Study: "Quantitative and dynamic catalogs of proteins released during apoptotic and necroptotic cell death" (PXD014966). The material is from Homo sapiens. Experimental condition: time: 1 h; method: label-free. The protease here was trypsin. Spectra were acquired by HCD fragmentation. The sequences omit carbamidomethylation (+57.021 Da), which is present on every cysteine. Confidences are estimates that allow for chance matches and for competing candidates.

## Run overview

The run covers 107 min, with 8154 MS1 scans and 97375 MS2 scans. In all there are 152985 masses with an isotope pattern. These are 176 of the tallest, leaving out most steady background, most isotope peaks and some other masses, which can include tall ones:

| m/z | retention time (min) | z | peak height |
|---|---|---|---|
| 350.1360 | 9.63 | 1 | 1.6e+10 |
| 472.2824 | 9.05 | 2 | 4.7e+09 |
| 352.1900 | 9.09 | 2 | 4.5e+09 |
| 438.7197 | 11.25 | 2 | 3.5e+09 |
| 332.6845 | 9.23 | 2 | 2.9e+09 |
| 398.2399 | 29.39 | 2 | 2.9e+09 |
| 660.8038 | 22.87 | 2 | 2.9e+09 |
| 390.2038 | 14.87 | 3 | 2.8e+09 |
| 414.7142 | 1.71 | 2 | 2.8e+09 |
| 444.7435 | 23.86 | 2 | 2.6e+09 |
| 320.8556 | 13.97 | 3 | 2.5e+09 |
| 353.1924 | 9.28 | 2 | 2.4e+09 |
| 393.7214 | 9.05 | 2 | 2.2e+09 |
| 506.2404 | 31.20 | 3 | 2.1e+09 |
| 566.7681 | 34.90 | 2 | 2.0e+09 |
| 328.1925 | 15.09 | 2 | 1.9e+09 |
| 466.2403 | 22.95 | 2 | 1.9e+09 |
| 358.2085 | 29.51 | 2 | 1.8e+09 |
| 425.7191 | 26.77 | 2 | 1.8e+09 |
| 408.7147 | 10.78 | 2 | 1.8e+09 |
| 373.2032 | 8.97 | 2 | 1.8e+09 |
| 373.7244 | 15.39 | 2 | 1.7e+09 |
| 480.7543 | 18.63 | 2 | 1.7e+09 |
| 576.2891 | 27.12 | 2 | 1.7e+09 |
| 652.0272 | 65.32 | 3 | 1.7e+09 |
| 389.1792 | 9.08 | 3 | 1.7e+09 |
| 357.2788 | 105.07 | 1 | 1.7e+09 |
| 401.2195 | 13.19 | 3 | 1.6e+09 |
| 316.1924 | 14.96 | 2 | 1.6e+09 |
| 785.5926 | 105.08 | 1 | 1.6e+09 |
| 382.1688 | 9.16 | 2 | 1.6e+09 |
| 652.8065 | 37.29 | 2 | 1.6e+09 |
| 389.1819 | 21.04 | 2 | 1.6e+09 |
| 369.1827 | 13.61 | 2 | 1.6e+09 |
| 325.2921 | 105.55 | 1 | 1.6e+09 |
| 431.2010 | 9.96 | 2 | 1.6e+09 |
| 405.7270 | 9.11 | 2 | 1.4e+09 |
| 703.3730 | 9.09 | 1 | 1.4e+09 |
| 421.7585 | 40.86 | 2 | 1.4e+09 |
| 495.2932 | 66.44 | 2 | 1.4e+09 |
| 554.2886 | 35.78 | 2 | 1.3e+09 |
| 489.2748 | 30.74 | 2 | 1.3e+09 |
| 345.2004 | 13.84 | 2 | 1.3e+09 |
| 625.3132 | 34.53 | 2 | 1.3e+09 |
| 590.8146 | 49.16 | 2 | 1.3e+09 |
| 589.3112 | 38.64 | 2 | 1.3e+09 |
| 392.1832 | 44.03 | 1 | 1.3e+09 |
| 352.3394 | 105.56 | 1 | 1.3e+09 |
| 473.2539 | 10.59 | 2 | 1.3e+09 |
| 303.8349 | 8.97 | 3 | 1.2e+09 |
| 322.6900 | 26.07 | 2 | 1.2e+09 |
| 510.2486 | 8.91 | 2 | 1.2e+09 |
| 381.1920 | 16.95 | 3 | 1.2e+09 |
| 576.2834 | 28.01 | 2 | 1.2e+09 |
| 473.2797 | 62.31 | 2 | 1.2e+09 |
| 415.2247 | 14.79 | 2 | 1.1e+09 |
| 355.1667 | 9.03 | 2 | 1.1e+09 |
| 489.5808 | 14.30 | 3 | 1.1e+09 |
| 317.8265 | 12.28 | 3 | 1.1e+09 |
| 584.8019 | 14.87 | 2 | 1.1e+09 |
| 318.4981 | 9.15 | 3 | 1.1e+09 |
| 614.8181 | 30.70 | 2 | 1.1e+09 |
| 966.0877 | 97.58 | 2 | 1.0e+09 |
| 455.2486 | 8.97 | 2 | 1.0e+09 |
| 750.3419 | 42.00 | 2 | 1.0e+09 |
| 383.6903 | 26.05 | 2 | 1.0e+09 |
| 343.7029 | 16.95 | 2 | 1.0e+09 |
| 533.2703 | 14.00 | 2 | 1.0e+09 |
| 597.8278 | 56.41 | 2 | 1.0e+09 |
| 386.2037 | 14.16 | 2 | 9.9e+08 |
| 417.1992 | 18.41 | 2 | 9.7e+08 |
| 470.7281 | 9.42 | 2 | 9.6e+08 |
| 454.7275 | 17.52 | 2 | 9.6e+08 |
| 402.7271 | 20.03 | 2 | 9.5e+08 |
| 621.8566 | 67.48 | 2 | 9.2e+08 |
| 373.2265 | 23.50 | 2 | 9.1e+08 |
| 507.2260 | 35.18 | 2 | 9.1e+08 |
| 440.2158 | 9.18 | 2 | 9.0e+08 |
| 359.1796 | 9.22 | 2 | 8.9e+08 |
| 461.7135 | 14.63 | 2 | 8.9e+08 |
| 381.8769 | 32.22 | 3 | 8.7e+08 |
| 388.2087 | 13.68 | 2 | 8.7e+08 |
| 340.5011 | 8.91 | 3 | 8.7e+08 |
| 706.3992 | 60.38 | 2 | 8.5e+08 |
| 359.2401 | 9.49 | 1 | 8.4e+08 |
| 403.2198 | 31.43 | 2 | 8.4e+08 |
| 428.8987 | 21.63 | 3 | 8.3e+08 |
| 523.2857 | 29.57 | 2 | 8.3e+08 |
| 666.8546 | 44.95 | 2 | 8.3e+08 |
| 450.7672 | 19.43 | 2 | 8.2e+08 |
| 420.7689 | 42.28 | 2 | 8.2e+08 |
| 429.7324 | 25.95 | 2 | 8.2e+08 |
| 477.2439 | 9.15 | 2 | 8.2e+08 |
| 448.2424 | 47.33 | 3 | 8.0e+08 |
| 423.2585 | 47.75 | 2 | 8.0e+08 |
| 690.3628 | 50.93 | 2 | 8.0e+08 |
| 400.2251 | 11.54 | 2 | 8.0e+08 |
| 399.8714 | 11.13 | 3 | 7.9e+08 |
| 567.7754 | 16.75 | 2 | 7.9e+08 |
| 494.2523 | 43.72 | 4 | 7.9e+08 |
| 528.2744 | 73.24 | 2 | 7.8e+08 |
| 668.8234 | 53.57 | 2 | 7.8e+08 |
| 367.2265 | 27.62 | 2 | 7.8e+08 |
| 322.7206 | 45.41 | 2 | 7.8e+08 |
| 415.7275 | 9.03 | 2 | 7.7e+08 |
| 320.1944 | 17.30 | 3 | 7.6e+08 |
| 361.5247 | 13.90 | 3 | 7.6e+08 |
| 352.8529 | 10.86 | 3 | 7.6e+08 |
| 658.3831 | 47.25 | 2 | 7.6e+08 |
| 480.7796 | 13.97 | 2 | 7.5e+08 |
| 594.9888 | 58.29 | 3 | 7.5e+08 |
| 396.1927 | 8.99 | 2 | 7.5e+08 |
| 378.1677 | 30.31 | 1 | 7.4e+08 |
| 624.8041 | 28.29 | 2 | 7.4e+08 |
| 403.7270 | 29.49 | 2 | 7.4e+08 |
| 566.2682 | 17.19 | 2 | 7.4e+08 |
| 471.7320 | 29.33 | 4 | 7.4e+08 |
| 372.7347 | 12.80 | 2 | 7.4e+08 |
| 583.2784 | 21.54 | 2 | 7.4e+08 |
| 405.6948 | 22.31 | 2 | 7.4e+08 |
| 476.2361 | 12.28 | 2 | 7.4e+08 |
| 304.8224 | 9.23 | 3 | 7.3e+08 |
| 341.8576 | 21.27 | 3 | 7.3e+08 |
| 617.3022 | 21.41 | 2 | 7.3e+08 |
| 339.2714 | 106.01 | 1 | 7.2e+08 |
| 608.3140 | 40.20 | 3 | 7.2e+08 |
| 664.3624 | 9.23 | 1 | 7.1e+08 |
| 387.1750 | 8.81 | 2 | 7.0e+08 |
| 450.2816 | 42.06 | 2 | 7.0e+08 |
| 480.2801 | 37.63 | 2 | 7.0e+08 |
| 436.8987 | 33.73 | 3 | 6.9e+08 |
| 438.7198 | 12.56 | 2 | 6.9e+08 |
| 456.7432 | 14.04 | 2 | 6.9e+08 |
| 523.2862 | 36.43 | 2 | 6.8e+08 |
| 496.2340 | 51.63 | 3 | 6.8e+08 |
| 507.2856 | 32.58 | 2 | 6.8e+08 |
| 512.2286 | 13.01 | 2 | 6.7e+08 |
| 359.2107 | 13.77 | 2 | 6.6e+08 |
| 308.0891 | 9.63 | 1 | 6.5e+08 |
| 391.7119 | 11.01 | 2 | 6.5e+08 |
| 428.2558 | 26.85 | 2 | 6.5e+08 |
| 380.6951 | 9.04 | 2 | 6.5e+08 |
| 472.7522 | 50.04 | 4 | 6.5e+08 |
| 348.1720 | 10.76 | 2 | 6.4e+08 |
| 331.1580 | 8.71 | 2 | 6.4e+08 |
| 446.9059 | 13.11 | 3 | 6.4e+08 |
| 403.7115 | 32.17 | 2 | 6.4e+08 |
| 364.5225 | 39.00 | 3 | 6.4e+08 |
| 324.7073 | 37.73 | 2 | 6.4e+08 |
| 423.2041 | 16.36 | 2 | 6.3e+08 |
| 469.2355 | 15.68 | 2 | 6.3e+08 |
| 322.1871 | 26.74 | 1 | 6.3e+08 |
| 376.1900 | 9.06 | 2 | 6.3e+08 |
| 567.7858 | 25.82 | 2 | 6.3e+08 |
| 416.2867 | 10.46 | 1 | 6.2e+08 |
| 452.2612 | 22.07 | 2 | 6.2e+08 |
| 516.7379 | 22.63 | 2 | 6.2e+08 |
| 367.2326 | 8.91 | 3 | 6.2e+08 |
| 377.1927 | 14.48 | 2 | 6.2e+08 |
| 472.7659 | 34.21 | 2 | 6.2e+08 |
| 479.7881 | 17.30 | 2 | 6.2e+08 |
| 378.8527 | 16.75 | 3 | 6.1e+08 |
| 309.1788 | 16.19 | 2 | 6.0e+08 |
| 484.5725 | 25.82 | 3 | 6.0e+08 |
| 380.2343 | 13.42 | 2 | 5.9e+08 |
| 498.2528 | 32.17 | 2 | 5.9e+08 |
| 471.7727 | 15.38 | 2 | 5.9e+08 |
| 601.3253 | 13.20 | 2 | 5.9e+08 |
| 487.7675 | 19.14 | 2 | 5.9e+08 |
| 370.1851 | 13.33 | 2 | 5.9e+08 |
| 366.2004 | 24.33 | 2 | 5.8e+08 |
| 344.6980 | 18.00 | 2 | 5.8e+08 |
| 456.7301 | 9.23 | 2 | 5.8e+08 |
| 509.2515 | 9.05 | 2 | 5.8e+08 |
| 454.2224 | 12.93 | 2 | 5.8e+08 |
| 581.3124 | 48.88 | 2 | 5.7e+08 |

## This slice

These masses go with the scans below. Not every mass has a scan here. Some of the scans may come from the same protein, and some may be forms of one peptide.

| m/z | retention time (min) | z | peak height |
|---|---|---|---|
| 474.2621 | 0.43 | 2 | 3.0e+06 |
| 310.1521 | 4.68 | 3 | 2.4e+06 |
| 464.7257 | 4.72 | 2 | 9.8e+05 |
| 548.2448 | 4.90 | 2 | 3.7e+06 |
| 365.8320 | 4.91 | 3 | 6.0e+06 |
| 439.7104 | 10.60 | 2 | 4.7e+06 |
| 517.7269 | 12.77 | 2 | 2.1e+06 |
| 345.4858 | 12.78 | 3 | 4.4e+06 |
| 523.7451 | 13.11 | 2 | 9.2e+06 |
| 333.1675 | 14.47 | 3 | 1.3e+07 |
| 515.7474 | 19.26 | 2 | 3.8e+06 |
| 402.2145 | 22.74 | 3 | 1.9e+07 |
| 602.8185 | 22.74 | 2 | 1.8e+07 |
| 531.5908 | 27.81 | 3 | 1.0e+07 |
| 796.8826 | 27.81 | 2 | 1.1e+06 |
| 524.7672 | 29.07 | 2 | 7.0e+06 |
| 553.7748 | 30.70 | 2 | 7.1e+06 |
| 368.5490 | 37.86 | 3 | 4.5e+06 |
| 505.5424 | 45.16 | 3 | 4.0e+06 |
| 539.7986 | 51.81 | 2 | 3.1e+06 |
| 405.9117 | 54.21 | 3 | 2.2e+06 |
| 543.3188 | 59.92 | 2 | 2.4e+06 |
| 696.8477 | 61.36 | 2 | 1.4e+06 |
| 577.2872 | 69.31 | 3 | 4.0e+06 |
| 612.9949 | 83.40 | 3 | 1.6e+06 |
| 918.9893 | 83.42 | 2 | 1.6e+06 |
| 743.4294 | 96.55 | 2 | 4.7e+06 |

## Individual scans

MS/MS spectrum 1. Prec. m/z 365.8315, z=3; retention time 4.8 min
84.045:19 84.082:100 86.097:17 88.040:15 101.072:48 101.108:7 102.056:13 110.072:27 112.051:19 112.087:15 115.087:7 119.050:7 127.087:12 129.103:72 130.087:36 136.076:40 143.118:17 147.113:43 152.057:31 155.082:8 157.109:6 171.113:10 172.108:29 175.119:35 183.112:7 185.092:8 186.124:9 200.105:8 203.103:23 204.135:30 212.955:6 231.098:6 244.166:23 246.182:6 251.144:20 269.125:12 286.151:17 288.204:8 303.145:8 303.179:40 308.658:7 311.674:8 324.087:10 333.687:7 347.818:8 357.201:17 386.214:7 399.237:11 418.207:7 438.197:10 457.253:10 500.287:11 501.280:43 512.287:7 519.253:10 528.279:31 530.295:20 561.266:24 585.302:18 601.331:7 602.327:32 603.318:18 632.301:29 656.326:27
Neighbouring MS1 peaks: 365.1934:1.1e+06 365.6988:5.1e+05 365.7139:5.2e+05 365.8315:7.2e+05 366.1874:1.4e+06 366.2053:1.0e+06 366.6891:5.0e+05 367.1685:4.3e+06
What each peak is: 175.119 -> y1, 303.179 -> y2, 418.207 -> y3, 157.109 -> y1-H2O, 286.151 -> y2-NH3, 303.145 -> b2-NH3, 84.045 -> immonium Q-NH3, 88.040 -> immonium D, 101.072 -> immonium Q, 112.087 -> immonium R-NH3, 136.076 -> immonium Y
Putative peptide: YRQDDDQR, 90%
Source protein: Staphylococcal nuclease domain-containing protein 1 (SND1, Q7KZF4)

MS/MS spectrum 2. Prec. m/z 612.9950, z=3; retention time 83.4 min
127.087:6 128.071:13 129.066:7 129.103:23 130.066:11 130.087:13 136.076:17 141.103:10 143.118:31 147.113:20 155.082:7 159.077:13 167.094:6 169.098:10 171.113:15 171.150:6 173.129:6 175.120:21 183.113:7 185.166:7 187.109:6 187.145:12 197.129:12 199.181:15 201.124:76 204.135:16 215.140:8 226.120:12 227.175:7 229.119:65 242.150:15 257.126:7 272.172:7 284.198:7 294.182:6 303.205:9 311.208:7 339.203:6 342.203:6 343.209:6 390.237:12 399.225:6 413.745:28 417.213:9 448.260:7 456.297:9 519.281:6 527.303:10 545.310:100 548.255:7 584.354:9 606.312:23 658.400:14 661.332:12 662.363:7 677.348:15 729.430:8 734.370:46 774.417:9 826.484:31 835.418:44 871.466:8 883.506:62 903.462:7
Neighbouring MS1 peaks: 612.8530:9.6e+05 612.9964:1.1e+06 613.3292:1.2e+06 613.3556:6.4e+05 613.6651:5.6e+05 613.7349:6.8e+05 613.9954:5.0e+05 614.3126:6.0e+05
What each peak is: 147.113 -> y1, 204.135 -> y2, 303.205 -> y3, 390.237 -> y4, 519.281 -> y5, 606.312 -> y6, 677.348 -> y7, 734.370 -> y8, 835.418 -> y9, 171.113 -> b2, 284.198 -> b3, 129.103 -> y1-H2O, 130.087 -> y1-NH3, 187.109 -> y2-NH3, 871.466 -> b8-H2O, 143.118 -> a2
Putative peptide: GLIQQFTTITGASESVGK, 99%
Source protein: UBX domain-containing protein 7 (UBXN7, O94888)
Apparently also in the isolation window: DLIGPALPPGFK [z=2] - 229.119 -> b2, 294.182 -> y2, 342.203 -> b3, 399.225 -> b4, 448.260 -> y4, 545.310 -> y5, 729.430 -> y7, 826.484 -> y8, 883.506 -> y9

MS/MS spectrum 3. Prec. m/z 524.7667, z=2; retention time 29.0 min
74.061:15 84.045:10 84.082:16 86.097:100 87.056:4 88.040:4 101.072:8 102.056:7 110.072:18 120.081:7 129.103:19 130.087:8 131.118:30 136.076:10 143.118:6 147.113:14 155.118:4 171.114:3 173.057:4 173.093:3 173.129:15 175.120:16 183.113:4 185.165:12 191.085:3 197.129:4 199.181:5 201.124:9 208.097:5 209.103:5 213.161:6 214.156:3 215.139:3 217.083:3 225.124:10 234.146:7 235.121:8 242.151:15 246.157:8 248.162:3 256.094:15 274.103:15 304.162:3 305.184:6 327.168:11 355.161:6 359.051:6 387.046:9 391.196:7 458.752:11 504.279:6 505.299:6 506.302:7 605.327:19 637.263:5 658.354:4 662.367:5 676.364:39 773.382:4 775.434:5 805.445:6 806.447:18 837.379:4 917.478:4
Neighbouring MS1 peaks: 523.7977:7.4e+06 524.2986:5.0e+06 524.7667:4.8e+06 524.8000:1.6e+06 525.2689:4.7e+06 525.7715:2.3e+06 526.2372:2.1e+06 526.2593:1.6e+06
What each peak is: 175.120 -> y1, 304.162 -> y2, 391.196 -> y3, 504.279 -> y4, 605.327 -> y5, 676.364 -> y6, 775.434 -> y7, 173.057 -> b2, 274.103 -> b3, 256.094 -> b3-H2O, 355.161 -> b4-H2O, 74.061 -> immonium T, 84.045 -> immonium E-H2O, 86.097 -> immonium L/I, 88.040 -> immonium D, 102.056 -> immonium E
Putative peptide: GDTVATLSER, 99%
Source protein: Trifunctional purine biosynthetic protein adenosine-3 (GART, P22102)

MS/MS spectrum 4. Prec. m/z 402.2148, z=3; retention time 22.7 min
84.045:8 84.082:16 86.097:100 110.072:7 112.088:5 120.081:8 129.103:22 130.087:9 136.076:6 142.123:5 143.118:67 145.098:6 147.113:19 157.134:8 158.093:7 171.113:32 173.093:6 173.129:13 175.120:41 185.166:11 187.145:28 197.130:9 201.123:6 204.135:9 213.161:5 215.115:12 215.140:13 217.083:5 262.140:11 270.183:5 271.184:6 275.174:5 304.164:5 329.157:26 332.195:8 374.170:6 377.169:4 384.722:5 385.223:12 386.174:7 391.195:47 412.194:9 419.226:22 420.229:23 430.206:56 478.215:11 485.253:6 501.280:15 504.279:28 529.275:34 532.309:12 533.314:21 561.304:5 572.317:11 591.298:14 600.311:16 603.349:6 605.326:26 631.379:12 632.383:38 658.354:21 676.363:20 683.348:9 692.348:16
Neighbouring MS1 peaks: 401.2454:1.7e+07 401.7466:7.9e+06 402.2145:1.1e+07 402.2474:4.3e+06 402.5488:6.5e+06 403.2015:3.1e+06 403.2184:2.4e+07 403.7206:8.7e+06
Relative to scan 3, this peptide measures about 156.10 Da heavier. The peaks in common include that scan's y1, y2, y3, y4, y5 and y6. Shifted by that mass: that scan's b2 to 329.157 (b3 here), b3 to 430.206 (b4 here).
What each peak is: 175.120 -> y1, 304.164 -> y2, 391.195 -> y3, 504.279 -> y4, 605.326 -> y5, 676.363 -> y6, 329.157 -> b3, 430.206 -> b4, 529.275 -> b5, 600.311 -> b6, 158.093 -> y1-NH3, 374.170 -> y3-NH3, 658.354 -> y6-H2O, 412.194 -> b4-H2O, 683.348 -> b7-H2O, 501.280 -> a5, 572.317 -> a6, 143.118 -> int(VA-CO), 145.098 -> int(AT-CO), 171.113 -> int(VA), 173.093 -> int(AT), 173.129 -> int(TV-CO), 187.145 -> int(TL-CO), 197.130 -> int(TL-H2O), 201.123 -> int(TV), 215.140 -> int(TL), 217.083 -> int(DT), 84.045 -> immonium E-H2O, 86.097 -> immonium L/I, 112.088 -> immonium R-NH3
Putative peptide: RGDTVATLSER, 99%
Source protein: Trifunctional purine biosynthetic protein adenosine-3 (GART, P22102)

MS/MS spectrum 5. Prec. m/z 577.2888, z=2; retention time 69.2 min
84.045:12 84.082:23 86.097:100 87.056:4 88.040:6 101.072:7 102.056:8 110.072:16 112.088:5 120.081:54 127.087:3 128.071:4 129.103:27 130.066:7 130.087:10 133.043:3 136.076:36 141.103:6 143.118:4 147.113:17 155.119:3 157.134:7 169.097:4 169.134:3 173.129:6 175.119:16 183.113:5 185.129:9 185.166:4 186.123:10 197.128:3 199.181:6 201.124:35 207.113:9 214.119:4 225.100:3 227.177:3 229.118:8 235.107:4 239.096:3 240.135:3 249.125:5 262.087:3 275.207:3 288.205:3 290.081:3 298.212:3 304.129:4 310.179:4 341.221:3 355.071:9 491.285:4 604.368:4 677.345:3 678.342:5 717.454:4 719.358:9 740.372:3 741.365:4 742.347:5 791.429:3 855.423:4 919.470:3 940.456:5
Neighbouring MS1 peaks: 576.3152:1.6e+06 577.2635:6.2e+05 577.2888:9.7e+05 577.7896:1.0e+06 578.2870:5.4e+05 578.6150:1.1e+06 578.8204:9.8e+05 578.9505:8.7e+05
What each peak is: nothing assigned
Putative peptide: unidentified

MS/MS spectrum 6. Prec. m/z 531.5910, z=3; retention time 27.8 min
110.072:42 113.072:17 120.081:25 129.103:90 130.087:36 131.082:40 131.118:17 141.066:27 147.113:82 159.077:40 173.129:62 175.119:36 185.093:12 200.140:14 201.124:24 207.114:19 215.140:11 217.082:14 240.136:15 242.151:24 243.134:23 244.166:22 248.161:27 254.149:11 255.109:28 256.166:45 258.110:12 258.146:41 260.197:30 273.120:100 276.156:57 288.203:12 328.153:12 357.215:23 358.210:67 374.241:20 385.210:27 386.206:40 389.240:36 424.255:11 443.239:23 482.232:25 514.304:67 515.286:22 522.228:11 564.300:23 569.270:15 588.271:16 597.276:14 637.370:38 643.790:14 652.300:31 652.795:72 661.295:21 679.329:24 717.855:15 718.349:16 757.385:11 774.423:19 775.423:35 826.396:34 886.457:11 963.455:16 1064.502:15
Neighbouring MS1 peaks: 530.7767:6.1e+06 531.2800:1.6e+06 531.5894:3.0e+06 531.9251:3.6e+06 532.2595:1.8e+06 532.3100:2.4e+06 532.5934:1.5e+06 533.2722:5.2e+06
What each peak is: 147.113 -> y1, 248.161 -> y2, 564.300 -> y5, 679.329 -> y6, 826.396 -> y7, 963.455 -> y8, 482.232 -> y8++, 1064.502 -> y9, 597.276 -> y10++, 717.855 -> y12++, 159.077 -> b2, 129.103 -> y1-H2O, 130.087 -> y1-NH3, 358.210 -> y3-H2O, 588.271 -> y10-H2O++, 652.300 -> y11-H2O++, 652.795 -> y11-NH3++, 141.066 -> b2-H2O, 254.149 -> b3-H2O, 131.082 -> a2, 244.166 -> a3, 110.072 -> immonium H, 120.081 -> immonium F
Putative peptide: ASLQETHFDSTQTK, 99%
Source protein: UBX domain-containing protein 7 (UBXN7, O94888)

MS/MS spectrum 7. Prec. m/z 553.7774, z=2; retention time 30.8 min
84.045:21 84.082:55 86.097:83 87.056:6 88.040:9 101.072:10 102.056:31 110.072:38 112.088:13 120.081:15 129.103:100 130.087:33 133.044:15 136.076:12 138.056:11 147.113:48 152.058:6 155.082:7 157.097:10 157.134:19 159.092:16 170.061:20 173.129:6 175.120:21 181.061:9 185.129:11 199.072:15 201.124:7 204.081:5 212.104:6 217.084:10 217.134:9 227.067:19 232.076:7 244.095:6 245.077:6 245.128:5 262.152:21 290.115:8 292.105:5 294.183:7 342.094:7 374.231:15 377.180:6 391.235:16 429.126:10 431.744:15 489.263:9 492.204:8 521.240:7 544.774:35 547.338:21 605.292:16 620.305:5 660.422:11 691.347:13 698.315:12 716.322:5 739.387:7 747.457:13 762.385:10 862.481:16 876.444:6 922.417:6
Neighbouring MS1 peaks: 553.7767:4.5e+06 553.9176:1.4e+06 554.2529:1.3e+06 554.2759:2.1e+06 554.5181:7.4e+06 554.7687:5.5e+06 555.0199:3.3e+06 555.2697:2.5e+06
What each peak is: 147.113 -> y1, 294.183 -> y2, 391.235 -> y3, 547.338 -> y4, 660.422 -> y5, 747.457 -> y6, 374.231 -> y6++, 862.481 -> y7, 431.744 -> y7++, 489.263 -> y8++, 245.077 -> b2, 716.322 -> b6, 129.103 -> y1-H2O, 130.087 -> y1-NH3, 227.067 -> b2-H2O, 342.094 -> b3-H2O, 429.126 -> b4-H2O, 698.315 -> b6-H2O, 102.056 -> a1, 217.084 -> a2, 544.774 -> precursor-H2O++, 173.129 -> int(SI-CO), 201.124 -> int(SI), 217.134 -> int(PF-CO), 245.128 -> int(PF), 84.045 -> immonium E-H2O, 84.082 -> immonium K-NH3, 86.097 -> immonium L/I, 88.040 -> immonium D, 112.088 -> immonium R-NH3, 120.081 -> immonium F
Putative peptide: EDDSIRPFK, 99%
Source protein: Epoxide hydrolase 1 (EPHX1, P07099)

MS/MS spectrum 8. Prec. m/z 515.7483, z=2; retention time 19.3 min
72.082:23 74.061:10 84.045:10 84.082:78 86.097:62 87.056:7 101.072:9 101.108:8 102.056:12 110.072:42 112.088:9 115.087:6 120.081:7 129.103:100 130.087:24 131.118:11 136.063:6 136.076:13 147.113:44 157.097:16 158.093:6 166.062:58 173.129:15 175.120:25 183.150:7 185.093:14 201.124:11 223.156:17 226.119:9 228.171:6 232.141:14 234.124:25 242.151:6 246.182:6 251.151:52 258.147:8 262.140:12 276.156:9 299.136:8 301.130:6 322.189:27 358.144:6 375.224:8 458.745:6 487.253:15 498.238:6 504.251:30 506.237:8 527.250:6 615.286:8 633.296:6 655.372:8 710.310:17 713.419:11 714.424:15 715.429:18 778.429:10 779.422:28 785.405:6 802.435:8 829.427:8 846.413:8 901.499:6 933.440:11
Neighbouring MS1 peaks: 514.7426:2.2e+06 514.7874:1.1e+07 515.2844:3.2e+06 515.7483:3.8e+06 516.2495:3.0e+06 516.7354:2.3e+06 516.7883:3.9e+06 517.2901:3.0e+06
What each peak is: 147.113 -> y1, 276.156 -> y2, 504.251 -> y4, 633.296 -> y5, 846.413 -> y7, 933.440 -> y8, 185.093 -> b2, 299.136 -> b3, 527.250 -> b5, 129.103 -> y1-H2O, 130.087 -> y1-NH3, 258.147 -> y2-H2O, 615.286 -> y5-H2O, 157.097 -> a2, 72.082 -> immonium V, 84.045 -> immonium E-H2O, 84.082 -> immonium K-NH3, 87.056 -> immonium N, 101.108 -> immonium K, 102.056 -> immonium E
Putative peptide: PSNVEPMEK, 99%
Source protein: Guanine nucleotide-binding protein-like 3 (GNL3, Q9BVP2)

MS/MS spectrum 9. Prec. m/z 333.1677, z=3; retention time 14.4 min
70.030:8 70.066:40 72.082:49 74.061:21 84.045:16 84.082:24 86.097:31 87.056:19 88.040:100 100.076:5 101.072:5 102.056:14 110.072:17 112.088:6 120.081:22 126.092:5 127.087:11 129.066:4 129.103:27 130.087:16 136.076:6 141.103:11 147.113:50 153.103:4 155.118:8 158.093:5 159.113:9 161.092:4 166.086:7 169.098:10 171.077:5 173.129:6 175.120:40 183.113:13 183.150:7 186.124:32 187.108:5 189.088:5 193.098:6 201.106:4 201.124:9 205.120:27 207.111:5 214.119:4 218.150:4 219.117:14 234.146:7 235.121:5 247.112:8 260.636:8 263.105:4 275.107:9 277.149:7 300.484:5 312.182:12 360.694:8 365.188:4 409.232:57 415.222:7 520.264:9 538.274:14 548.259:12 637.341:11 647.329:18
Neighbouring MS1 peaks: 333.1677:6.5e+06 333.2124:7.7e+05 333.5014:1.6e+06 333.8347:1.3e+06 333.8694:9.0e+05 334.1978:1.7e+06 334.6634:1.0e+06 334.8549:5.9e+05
What each peak is: 175.120 -> y1, 312.182 -> y2, 409.232 -> y3, 205.120 -> y3++, 538.274 -> y4, 637.341 -> y5, 214.119 -> b2, 158.093 -> y1-NH3, 520.264 -> y4-H2O, 260.636 -> y4-H2O++, 87.056 -> a1, 186.124 -> a2, 70.066 -> immonium P, 72.082 -> immonium V, 84.045 -> immonium E-H2O, 102.056 -> immonium E, 110.072 -> immonium H, 112.088 -> immonium R-NH3
Putative peptide: NVM(ox)VEPHR, 99%
Source protein: rRNA 2'-O-methyltransferase fibrillarin (FBL, P22087)

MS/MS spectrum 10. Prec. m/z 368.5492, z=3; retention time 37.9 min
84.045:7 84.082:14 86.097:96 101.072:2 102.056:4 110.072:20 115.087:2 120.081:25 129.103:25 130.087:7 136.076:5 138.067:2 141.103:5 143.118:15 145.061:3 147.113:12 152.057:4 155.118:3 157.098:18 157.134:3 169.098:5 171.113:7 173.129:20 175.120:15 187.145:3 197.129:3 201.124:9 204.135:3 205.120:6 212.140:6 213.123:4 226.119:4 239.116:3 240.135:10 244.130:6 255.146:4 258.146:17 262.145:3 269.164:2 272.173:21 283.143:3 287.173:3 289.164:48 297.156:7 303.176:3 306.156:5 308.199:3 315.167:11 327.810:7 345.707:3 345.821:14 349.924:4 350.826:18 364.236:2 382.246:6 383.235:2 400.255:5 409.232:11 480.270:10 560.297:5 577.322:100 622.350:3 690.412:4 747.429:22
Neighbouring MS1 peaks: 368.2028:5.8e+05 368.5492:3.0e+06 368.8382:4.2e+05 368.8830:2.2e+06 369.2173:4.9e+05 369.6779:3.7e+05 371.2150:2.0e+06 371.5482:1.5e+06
What each peak is: 175.120 -> y1, 272.173 -> y2, 409.232 -> y3, 205.120 -> y3++, 480.270 -> y4, 577.322 -> y5, 289.164 -> y5++, 690.412 -> y6, 345.707 -> y6++, 747.429 -> y7, 157.098 -> b2, 244.130 -> b3, 255.146 -> y2-NH3, 560.297 -> y5-NH3, 226.119 -> b3-H2O, 129.103 -> a2, 141.103 -> int(PA-CO), 143.118 -> int(LG-CO), 145.061 -> int(GS), 169.098 -> int(PA), 171.113 -> int(LG), 173.129 -> int(SL-CO), 201.124 -> int(SL), 240.135 -> int(GSL-H2O), 258.146 -> int(GSL), 306.156 -> int(PAH), 315.167 -> int(GSLG), 86.097 -> immonium L/I, 110.072 -> immonium H
Putative peptide: VGSLGLPAHPR, 99%
Source protein: Golgin subfamily A member 3 (GOLGA3, Q08378)

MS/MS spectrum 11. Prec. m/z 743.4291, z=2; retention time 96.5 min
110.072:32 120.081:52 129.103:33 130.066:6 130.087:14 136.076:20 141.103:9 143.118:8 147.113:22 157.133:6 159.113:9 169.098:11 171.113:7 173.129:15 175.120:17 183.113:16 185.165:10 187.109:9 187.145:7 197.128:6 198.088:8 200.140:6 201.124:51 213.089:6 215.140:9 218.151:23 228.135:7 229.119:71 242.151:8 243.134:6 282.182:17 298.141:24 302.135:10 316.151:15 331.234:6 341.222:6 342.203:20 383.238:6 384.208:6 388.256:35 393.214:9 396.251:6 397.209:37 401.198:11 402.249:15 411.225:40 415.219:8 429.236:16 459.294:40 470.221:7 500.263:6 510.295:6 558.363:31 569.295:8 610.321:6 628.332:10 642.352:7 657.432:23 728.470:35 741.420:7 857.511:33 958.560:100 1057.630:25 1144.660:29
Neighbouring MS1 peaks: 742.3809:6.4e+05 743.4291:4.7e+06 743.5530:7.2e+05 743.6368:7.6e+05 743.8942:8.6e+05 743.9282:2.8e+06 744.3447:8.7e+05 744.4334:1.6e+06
What each peak is: 147.113 -> y1, 218.151 -> y2, 331.234 -> y3, 388.256 -> y4, 459.294 -> y5, 558.363 -> y6, 657.432 -> y7, 728.470 -> y8, 857.511 -> y9, 958.560 -> y10, 1057.630 -> y11, 1144.660 -> y12, 229.119 -> b2, 342.203 -> b3, 429.236 -> b4, 129.103 -> y1-H2O, 130.087 -> y1-NH3, 200.140 -> y2-H2O, 411.225 -> b4-H2O, 510.295 -> b5-H2O, 201.124 -> a2, 143.118 -> int(AV-CO), 159.113 -> int(SV-CO), 169.098 -> int(SV-H2O), 171.113 -> int(AV), 187.109 -> int(SV), 228.135 -> int(VAG), 242.151 -> int(AGI), 298.141 -> int(DLS-H2O), 302.135 -> int(TEA), 316.151 -> int(DLS), 341.222 -> int(AVVA), 415.219 -> int(DLSV)
Putative peptide: LDLSVTEAVVAGIAK, 99%
Source protein: Trifunctional purine biosynthetic protein adenosine-3 (GART, P22102)

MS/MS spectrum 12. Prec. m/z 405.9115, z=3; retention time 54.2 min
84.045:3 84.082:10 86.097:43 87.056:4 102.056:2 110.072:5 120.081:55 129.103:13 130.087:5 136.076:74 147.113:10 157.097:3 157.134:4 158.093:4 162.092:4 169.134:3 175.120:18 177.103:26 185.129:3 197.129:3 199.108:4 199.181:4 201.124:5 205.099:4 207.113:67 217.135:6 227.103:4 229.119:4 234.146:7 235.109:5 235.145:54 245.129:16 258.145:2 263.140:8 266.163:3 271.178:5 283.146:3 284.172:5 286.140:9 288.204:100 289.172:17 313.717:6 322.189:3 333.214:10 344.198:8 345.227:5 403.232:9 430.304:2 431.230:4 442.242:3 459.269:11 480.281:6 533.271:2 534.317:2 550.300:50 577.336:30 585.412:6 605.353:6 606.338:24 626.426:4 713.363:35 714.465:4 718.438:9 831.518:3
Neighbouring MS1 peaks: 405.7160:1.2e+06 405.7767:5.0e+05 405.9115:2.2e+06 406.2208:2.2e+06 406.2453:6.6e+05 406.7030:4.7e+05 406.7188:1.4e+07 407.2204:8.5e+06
What each peak is: 147.113 -> y1, 284.172 -> y2, 534.317 -> y4, 605.353 -> y5, 718.438 -> y6, 831.518 -> y7, 157.097 -> b2, 130.087 -> y1-NH3, 266.163 -> y2-H2O, 480.281 -> b5-H2O, 129.103 -> a2, 84.082 -> immonium K-NH3, 86.097 -> immonium L/I, 110.072 -> immonium H
Putative peptide: VGDLILAHLHK, 90%
Source protein: mRNA export factor GLE1 (GLE1, Q53GS7)

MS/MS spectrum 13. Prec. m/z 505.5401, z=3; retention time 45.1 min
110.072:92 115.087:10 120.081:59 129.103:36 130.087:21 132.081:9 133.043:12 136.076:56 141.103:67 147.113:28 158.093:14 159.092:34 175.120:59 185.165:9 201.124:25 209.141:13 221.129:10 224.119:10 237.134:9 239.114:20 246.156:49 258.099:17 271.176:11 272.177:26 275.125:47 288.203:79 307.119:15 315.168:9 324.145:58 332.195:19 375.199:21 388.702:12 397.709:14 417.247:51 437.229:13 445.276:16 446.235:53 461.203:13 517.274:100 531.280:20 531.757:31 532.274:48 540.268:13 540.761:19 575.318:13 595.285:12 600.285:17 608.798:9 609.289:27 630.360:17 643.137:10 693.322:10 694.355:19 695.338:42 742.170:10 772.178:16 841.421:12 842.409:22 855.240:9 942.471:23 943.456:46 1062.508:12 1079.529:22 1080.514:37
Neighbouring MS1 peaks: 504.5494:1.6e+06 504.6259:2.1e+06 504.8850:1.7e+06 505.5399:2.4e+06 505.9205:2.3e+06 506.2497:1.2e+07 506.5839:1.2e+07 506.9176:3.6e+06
What each peak is: 175.120 -> y1, 246.156 -> y2, 375.199 -> y3, 446.235 -> y4, 517.274 -> y5, 630.360 -> y6, 643.137 -> b5, 772.178 -> b6, 158.093 -> y1-NH3, 110.072 -> immonium H, 136.076 -> immonium Y
Putative peptide: SSHYDELLAAEAR with an iron(III) ion in place of three protons (+52.911 Da) (unlocalised), 90%
Source protein: Staphylococcal nuclease domain-containing protein 1 (SND1, Q7KZF4)

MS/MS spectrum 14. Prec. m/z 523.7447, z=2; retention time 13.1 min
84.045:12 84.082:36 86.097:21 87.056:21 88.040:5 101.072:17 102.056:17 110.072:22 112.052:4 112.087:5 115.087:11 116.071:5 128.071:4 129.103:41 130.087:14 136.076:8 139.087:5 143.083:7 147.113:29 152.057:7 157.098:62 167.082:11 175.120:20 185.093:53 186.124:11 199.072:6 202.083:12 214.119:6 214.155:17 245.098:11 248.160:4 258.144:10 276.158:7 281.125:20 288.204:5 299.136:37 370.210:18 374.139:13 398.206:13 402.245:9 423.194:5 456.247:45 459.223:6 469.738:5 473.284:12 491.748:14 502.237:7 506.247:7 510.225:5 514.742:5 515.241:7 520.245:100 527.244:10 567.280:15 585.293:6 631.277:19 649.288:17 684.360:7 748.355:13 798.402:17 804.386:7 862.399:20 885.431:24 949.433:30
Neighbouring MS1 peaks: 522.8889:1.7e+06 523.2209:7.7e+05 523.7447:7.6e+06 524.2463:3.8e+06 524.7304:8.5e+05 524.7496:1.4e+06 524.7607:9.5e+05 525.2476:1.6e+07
Relative to scan 8, this peptide measures about 15.99 Da heavier. Shared peaks include scan 8's b2, b3, b5, y1 and y2. Moved by the same mass: that scan's y4 to 520.245, y5 to 649.288, y7 to 862.399, y8 to 949.433.
What each peak is: 147.113 -> y1, 276.158 -> y2, 423.194 -> y3, 520.245 -> y4, 649.288 -> y5, 748.355 -> y6, 862.399 -> y7, 949.433 -> y8, 185.093 -> b2, 299.136 -> b3, 398.206 -> b4, 527.244 -> b5, 129.103 -> y1-H2O, 130.087 -> y1-NH3, 258.144 -> y2-H2O, 456.247 -> y4-CH4SO, 502.237 -> y4-H2O, 585.293 -> y5-CH4SO, 631.277 -> y5-H2O, 684.360 -> y6-CH4SO, 798.402 -> y7-CH4SO, 885.431 -> y8-CH4SO, 167.082 -> b2-H2O, 281.125 -> b3-H2O, 510.225 -> b5-NH3, 157.098 -> a2, 370.210 -> a4, 491.748 -> precursor-CH4SO++, 514.742 -> precursor-H2O++, 186.124 -> int(NV-CO), 202.083 -> int(SN), 214.119 -> int(NV), 245.098 -> int(PM(ox)), 374.139 -> int(EPM(ox)), 84.045 -> immonium E-H2O, 84.082 -> immonium K-NH3, 87.056 -> immonium N, 102.056 -> immonium E, 515.241 -> precursor-H2O++ isotope
Putative peptide: PSNVEPM(ox)EK, 99%
Source protein: Guanine nucleotide-binding protein-like 3 (GNL3, Q9BVP2)

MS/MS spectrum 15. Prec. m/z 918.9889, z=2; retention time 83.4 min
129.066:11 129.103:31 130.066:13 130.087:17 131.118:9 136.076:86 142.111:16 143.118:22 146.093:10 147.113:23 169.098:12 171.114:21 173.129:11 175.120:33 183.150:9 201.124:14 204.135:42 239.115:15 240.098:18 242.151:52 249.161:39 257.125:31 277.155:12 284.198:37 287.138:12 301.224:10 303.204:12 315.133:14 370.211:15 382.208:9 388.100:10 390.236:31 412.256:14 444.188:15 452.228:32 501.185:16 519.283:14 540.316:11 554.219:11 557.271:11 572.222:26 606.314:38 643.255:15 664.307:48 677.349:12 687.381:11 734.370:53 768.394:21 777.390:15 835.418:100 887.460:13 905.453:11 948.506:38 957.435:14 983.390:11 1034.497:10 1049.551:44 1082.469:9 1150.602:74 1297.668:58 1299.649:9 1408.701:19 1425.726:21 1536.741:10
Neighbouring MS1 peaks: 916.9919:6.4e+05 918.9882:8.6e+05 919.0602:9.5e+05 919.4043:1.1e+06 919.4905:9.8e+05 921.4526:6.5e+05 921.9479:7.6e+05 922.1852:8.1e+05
Same neutral mass as scan 2, in a different charge state and at about the same time. Shared peaks include that scan's y2, y3, y4, y5, y6, y7, y8 and y9.
What each peak is: 147.113 -> y1, 204.135 -> y2, 303.204 -> y3, 390.236 -> y4, 519.283 -> y5, 606.314 -> y6, 677.349 -> y7, 734.370 -> y8, 835.418 -> y9, 948.506 -> y10, 1049.551 -> y11, 1150.602 -> y12, 1297.668 -> y13, 1425.726 -> y14, 777.390 -> y15++, 171.114 -> b2, 284.198 -> b3, 412.256 -> b4, 540.316 -> b5, 687.381 -> b6, 129.103 -> y1-H2O, 130.087 -> y1-NH3, 1408.701 -> y14-NH3, 768.394 -> y15-H2O++, 143.118 -> a2, 129.066 -> int(GA), 242.151 -> int(IQ), 257.125 -> int(QQ), 370.211 -> int(IQQ)
Putative peptide: GLIQQFTTITGASESVGK, 99%
Source protein: UBX domain-containing protein 7 (UBXN7, O94888)

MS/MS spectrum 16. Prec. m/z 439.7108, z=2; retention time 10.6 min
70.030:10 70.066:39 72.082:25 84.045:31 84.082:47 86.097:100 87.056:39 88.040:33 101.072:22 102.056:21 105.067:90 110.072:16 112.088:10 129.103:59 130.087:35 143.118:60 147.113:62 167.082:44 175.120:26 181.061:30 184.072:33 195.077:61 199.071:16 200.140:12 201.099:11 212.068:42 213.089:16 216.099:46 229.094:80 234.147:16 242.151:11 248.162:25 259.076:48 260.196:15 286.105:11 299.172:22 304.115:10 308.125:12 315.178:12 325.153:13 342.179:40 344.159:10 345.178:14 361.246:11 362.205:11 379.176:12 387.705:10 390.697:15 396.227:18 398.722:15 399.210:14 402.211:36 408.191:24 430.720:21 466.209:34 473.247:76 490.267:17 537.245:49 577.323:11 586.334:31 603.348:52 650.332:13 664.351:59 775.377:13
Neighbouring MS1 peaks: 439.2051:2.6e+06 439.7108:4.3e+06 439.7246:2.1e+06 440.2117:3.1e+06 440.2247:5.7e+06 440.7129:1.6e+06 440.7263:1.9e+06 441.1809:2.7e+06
What each peak is: 175.120 -> y1, 379.176 -> y3, 466.209 -> y4, 537.245 -> y5, 650.332 -> y6, 229.094 -> b2, 342.179 -> b3, 315.178 -> y3-CH4SO, 402.211 -> y4-CH4SO, 473.247 -> y5-CH4SO, 586.334 -> y6-CH4SO, 212.068 -> b2-NH3, 325.153 -> b3-NH3, 87.056 -> a1, 201.099 -> a2, 216.099 -> int(ASG), 299.172 -> int(NLA), 86.097 -> immonium L/I, 112.088 -> immonium R-NH3
Putative peptide: NNLASGM(ox)R, 99%
Source protein: Gametocyte-specific factor 1 (GTSF1, Q8WW33)

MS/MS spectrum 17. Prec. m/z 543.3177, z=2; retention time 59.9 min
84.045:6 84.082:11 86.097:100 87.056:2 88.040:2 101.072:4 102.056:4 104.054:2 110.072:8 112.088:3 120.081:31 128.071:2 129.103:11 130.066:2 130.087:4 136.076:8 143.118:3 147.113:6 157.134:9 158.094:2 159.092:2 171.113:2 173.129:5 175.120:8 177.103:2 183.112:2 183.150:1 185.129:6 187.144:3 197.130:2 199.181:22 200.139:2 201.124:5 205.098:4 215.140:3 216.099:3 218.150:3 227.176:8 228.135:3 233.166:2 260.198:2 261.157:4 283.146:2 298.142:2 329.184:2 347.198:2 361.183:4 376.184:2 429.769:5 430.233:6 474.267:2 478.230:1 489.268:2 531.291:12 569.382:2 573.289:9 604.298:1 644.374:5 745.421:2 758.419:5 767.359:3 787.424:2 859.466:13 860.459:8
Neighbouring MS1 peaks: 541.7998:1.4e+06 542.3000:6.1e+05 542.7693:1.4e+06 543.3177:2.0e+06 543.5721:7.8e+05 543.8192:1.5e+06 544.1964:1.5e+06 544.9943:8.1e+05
What each peak is: 175.120 -> y1, 361.183 -> y3, 474.267 -> y4, 531.291 -> y5, 644.374 -> y6, 758.419 -> y7, 859.466 -> y8, 430.233 -> y8++, 227.176 -> b2, 158.094 -> y1-NH3, 199.181 -> a2, 143.118 -> int(LG-CO), 171.113 -> int(LG), 187.144 -> int(LT-CO), 197.130 -> int(LT-H2O), 200.139 -> int(NL-CO), 215.140 -> int(LT), 216.099 -> int(TN), 228.135 -> int(NL), 329.184 -> int(LTN), 84.045 -> immonium E-H2O, 86.097 -> immonium L/I, 87.056 -> immonium N, 102.056 -> immonium E, 112.088 -> immonium R-NH3
Putative peptide: LLTNLGLGER, 99%
Source protein: Zinc transporter ZIP10 (SLC39A10, Q9ULF5)
Apparently also in the isolation window: FGIYDIDNK [z=2] - 147.113 -> y1, 205.098 -> b2, 261.157 -> y2, 376.184 -> y3, 489.268 -> y4, 604.298 -> y5, 767.359 -> y6

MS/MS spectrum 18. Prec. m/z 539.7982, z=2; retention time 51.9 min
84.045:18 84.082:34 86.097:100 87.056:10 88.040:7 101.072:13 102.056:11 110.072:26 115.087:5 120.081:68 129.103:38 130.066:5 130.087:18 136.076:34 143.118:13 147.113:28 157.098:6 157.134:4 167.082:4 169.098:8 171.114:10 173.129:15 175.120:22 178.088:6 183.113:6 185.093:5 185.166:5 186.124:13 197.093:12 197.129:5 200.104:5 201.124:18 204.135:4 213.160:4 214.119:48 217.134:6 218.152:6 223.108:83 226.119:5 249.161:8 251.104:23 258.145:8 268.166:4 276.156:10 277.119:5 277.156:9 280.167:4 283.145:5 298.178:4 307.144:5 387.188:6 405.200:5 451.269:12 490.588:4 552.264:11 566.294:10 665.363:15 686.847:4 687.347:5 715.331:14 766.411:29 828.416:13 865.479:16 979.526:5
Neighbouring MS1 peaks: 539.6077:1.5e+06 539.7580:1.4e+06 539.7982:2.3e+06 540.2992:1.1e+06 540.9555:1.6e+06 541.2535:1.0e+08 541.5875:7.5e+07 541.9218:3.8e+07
What each peak is: 175.120 -> y1, 451.269 -> y3, 566.294 -> y4, 665.363 -> y5, 766.411 -> y6, 865.479 -> y7, 979.526 -> y8, 214.119 -> b2, 197.093 -> b2-NH3, 186.124 -> a2, 86.097 -> immonium L/I, 87.056 -> immonium N, 88.040 -> immonium D, 136.076 -> immonium Y
Putative peptide: VNVTVDYIR, 99%
Source protein: Staphylococcal nuclease domain-containing protein 1 (SND1, Q7KZF4)

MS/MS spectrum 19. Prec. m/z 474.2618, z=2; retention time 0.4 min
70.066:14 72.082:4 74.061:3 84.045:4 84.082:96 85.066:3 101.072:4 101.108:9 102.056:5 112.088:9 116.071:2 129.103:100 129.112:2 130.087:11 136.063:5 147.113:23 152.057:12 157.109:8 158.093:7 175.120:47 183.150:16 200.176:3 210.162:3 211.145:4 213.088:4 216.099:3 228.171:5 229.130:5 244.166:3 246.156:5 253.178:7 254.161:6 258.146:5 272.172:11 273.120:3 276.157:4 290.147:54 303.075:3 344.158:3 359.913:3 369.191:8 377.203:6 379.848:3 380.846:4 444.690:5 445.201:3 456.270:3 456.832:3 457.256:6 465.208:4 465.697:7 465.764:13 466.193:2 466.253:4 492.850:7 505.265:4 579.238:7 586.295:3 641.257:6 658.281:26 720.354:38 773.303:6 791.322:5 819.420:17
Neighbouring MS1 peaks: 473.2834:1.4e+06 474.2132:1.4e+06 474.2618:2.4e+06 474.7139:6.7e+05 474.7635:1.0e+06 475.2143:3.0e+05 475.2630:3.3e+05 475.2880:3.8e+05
What each peak is: 147.113 -> y1, 276.157 -> y2, 377.203 -> y3, 505.265 -> y4, 720.354 -> y6, 819.420 -> y7, 228.171 -> b2, 129.103 -> y1-H2O, 130.087 -> y1-NH3, 258.146 -> y2-H2O, 210.162 -> b2-H2O, 211.145 -> b2-NH3, 101.108 -> a1, 200.176 -> a2, 72.082 -> immonium V, 74.061 -> immonium T, 84.045 -> immonium E-H2O, 84.082 -> immonium K-NH3, 101.072 -> immonium Q, 102.056 -> immonium E
Putative peptide: KVSQQTEK, 99%
Source protein: Programmed cell death protein 5 (PDCD5, O14737)
Apparently also in the isolation window: RPDSSDDR [z=2] - 175.120 -> y1, 254.161 -> b2, 290.147 -> y2, 369.191 -> b3, 579.238 -> y5, 658.281 -> b6, 773.303 -> b7, 791.322 -> y7

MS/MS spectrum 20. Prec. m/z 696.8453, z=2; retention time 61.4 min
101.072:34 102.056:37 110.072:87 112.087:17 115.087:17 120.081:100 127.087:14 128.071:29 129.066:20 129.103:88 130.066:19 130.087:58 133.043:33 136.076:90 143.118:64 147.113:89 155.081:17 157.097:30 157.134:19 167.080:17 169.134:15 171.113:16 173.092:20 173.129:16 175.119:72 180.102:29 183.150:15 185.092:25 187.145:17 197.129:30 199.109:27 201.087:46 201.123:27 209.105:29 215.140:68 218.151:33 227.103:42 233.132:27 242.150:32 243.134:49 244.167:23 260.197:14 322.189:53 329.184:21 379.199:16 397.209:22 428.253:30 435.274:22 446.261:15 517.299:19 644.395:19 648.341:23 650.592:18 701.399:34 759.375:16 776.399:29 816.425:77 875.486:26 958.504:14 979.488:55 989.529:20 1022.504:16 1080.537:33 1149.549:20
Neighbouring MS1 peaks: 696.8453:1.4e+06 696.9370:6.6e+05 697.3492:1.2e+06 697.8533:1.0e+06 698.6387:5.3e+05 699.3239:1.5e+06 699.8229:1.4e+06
What each peak is: 147.113 -> y1, 218.151 -> y2, 446.261 -> y4, 517.299 -> y5, 648.341 -> y6, 776.399 -> y7, 1022.504 -> y9, 129.066 -> b2, 242.150 -> b3, 129.103 -> y1-H2O, 130.087 -> y1-NH3, 201.123 -> y2-NH3, 329.184 -> y3-H2O, 428.253 -> y4-H2O, 759.375 -> y7-NH3, 958.504 -> y9-CH4SO, 101.072 -> a2, 102.056 -> immonium E
Putative peptide: GALEM(ox)VQMAVEAK, 99%
Source protein: Trafficking protein particle complex subunit 3 (TRAPPC3, O43617)

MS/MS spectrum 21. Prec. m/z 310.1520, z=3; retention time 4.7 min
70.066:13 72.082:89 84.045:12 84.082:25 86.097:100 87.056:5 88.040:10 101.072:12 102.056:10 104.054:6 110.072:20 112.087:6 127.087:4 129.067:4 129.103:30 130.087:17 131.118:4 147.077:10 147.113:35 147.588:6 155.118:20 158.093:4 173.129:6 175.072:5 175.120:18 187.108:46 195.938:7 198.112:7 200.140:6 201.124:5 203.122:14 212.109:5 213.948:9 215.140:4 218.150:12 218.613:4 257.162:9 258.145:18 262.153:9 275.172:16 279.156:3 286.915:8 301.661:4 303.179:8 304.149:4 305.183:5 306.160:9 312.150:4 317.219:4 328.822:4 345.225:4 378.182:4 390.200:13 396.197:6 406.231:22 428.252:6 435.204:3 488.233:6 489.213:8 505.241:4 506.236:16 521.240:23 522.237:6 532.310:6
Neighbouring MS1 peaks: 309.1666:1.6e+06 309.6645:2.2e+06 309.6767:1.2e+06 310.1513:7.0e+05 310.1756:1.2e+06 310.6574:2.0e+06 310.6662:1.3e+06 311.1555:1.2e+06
What each peak is: 175.120 -> y1, 306.160 -> y2, 435.204 -> y3, 506.236 -> y4, 396.197 -> y6++, 147.588 -> b2++, 212.109 -> b3++, 312.150 -> b5++, 158.093 -> y1-NH3, 488.233 -> y4-H2O, 489.213 -> y4-NH3, 304.149 -> precursor-H2O+++, 84.045 -> immonium E-H2O, 102.056 -> immonium E, 104.054 -> immonium M, 110.072 -> immonium H, 112.087 -> immonium R-NH3
Putative peptide: HREAEMR, 90%
Source protein: Programmed cell death protein 5 (PDCD5, O14737)

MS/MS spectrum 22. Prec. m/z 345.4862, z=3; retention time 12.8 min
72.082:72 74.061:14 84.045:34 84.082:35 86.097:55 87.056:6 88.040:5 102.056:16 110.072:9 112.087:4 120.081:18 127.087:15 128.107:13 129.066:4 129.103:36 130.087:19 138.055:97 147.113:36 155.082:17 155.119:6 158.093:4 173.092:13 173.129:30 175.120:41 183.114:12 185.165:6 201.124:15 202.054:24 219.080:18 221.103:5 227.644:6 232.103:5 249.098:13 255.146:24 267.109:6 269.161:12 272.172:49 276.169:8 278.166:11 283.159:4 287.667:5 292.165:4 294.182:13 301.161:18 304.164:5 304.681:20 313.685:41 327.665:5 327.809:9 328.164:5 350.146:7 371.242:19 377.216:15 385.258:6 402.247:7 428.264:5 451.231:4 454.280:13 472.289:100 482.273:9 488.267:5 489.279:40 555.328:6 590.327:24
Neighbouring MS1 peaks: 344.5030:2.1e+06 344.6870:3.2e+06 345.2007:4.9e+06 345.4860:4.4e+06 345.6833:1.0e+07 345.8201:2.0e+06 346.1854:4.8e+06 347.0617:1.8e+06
What each peak is: 147.113 -> y1, 74.061 -> y1++, 294.182 -> y2, 267.109 -> b2, 249.098 -> b4++, 129.103 -> y1-H2O, 130.087 -> y1-NH3, 276.169 -> y2-H2O, 350.146 -> b3-H2O, 102.056 -> a1, 84.045 -> immonium E-H2O, 84.082 -> immonium K-NH3, 88.040 -> immonium D, 110.072 -> immonium H, 120.081 -> immonium F
Putative peptide: EHTEEDFK, 90%
Source protein: Large ribosomal subunit protein mL48 (MRPL48, Q96GC5)

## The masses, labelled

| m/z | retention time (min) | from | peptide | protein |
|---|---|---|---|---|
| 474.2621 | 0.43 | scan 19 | KVSQQTEK | PDCD5 |
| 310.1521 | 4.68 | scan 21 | HREAEMR | PDCD5 |
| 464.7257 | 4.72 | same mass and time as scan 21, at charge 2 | HREAEMR | PDCD5 |
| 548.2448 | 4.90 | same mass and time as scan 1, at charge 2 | YRQDDDQR | SND1 |
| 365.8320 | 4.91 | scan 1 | YRQDDDQR | SND1 |
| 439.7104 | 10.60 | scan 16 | NNLASGM(ox)R | GTSF1 |
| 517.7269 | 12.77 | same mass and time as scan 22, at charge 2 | EHTEEDFK | MRPL48 |
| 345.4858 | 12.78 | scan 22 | EHTEEDFK | MRPL48 |
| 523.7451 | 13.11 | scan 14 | PSNVEPM(ox)EK | GNL3 |
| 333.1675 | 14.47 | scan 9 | NVM(ox)VEPHR | FBL |
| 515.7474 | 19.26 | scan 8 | PSNVEPMEK | GNL3 |
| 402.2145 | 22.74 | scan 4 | RGDTVATLSER | GART |
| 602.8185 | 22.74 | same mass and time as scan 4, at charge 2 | RGDTVATLSER | GART |
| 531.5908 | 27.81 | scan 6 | ASLQETHFDSTQTK | UBXN7 |
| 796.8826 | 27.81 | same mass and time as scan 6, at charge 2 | ASLQETHFDSTQTK | UBXN7 |
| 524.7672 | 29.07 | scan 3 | GDTVATLSER | GART |
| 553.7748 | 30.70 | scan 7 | EDDSIRPFK | EPHX1 |
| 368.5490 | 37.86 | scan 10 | VGSLGLPAHPR | GOLGA3 |
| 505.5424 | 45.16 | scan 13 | SSHYDELLAAEAR and an iron(III) ion in place of three protons (+52.911 Da), position not fixed by the fragments | SND1 |
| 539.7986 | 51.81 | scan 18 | VNVTVDYIR | SND1 |
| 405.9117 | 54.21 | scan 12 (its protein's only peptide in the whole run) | VGDLILAHLHK | GLE1 (rests on one peptide) |
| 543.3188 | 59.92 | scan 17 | LLTNLGLGER | SLC39A10 |
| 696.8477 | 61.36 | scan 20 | GALEM(ox)VQMAVEAK | TRAPPC3 |
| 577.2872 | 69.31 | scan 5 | no label | - |
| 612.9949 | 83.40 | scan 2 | GLIQQFTTITGASESVGK | UBXN7 |
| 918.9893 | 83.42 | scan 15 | GLIQQFTTITGASESVGK | UBXN7 |
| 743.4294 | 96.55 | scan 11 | LDLSVTEAVVAGIAK | GART |

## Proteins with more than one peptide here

- Scans 1, 13 and 18: 3 peptides of Staphylococcal nuclease domain-containing protein 1 (SND1, Q7KZF4). These scans cover residues 415-423 and 465-485 of its 910 residues.
- Scans 2, 6 and 15: 2 peptides of UBX domain-containing protein 7 (UBXN7, O94888). These scans cover residues 15-32 and 296-309 of its 489 residues.
- Scans 3, 4 and 11: 3 peptides of Trifunctional purine biosynthetic protein adenosine-3 (GART, P22102). These scans cover residues 543-557 and 965-975 of its 1010 residues.
- Scans 19 and 21: 2 peptides of Programmed cell death protein 5 (PDCD5, O14737). These scans cover residues 34-40 and 98-105 of its 125 residues.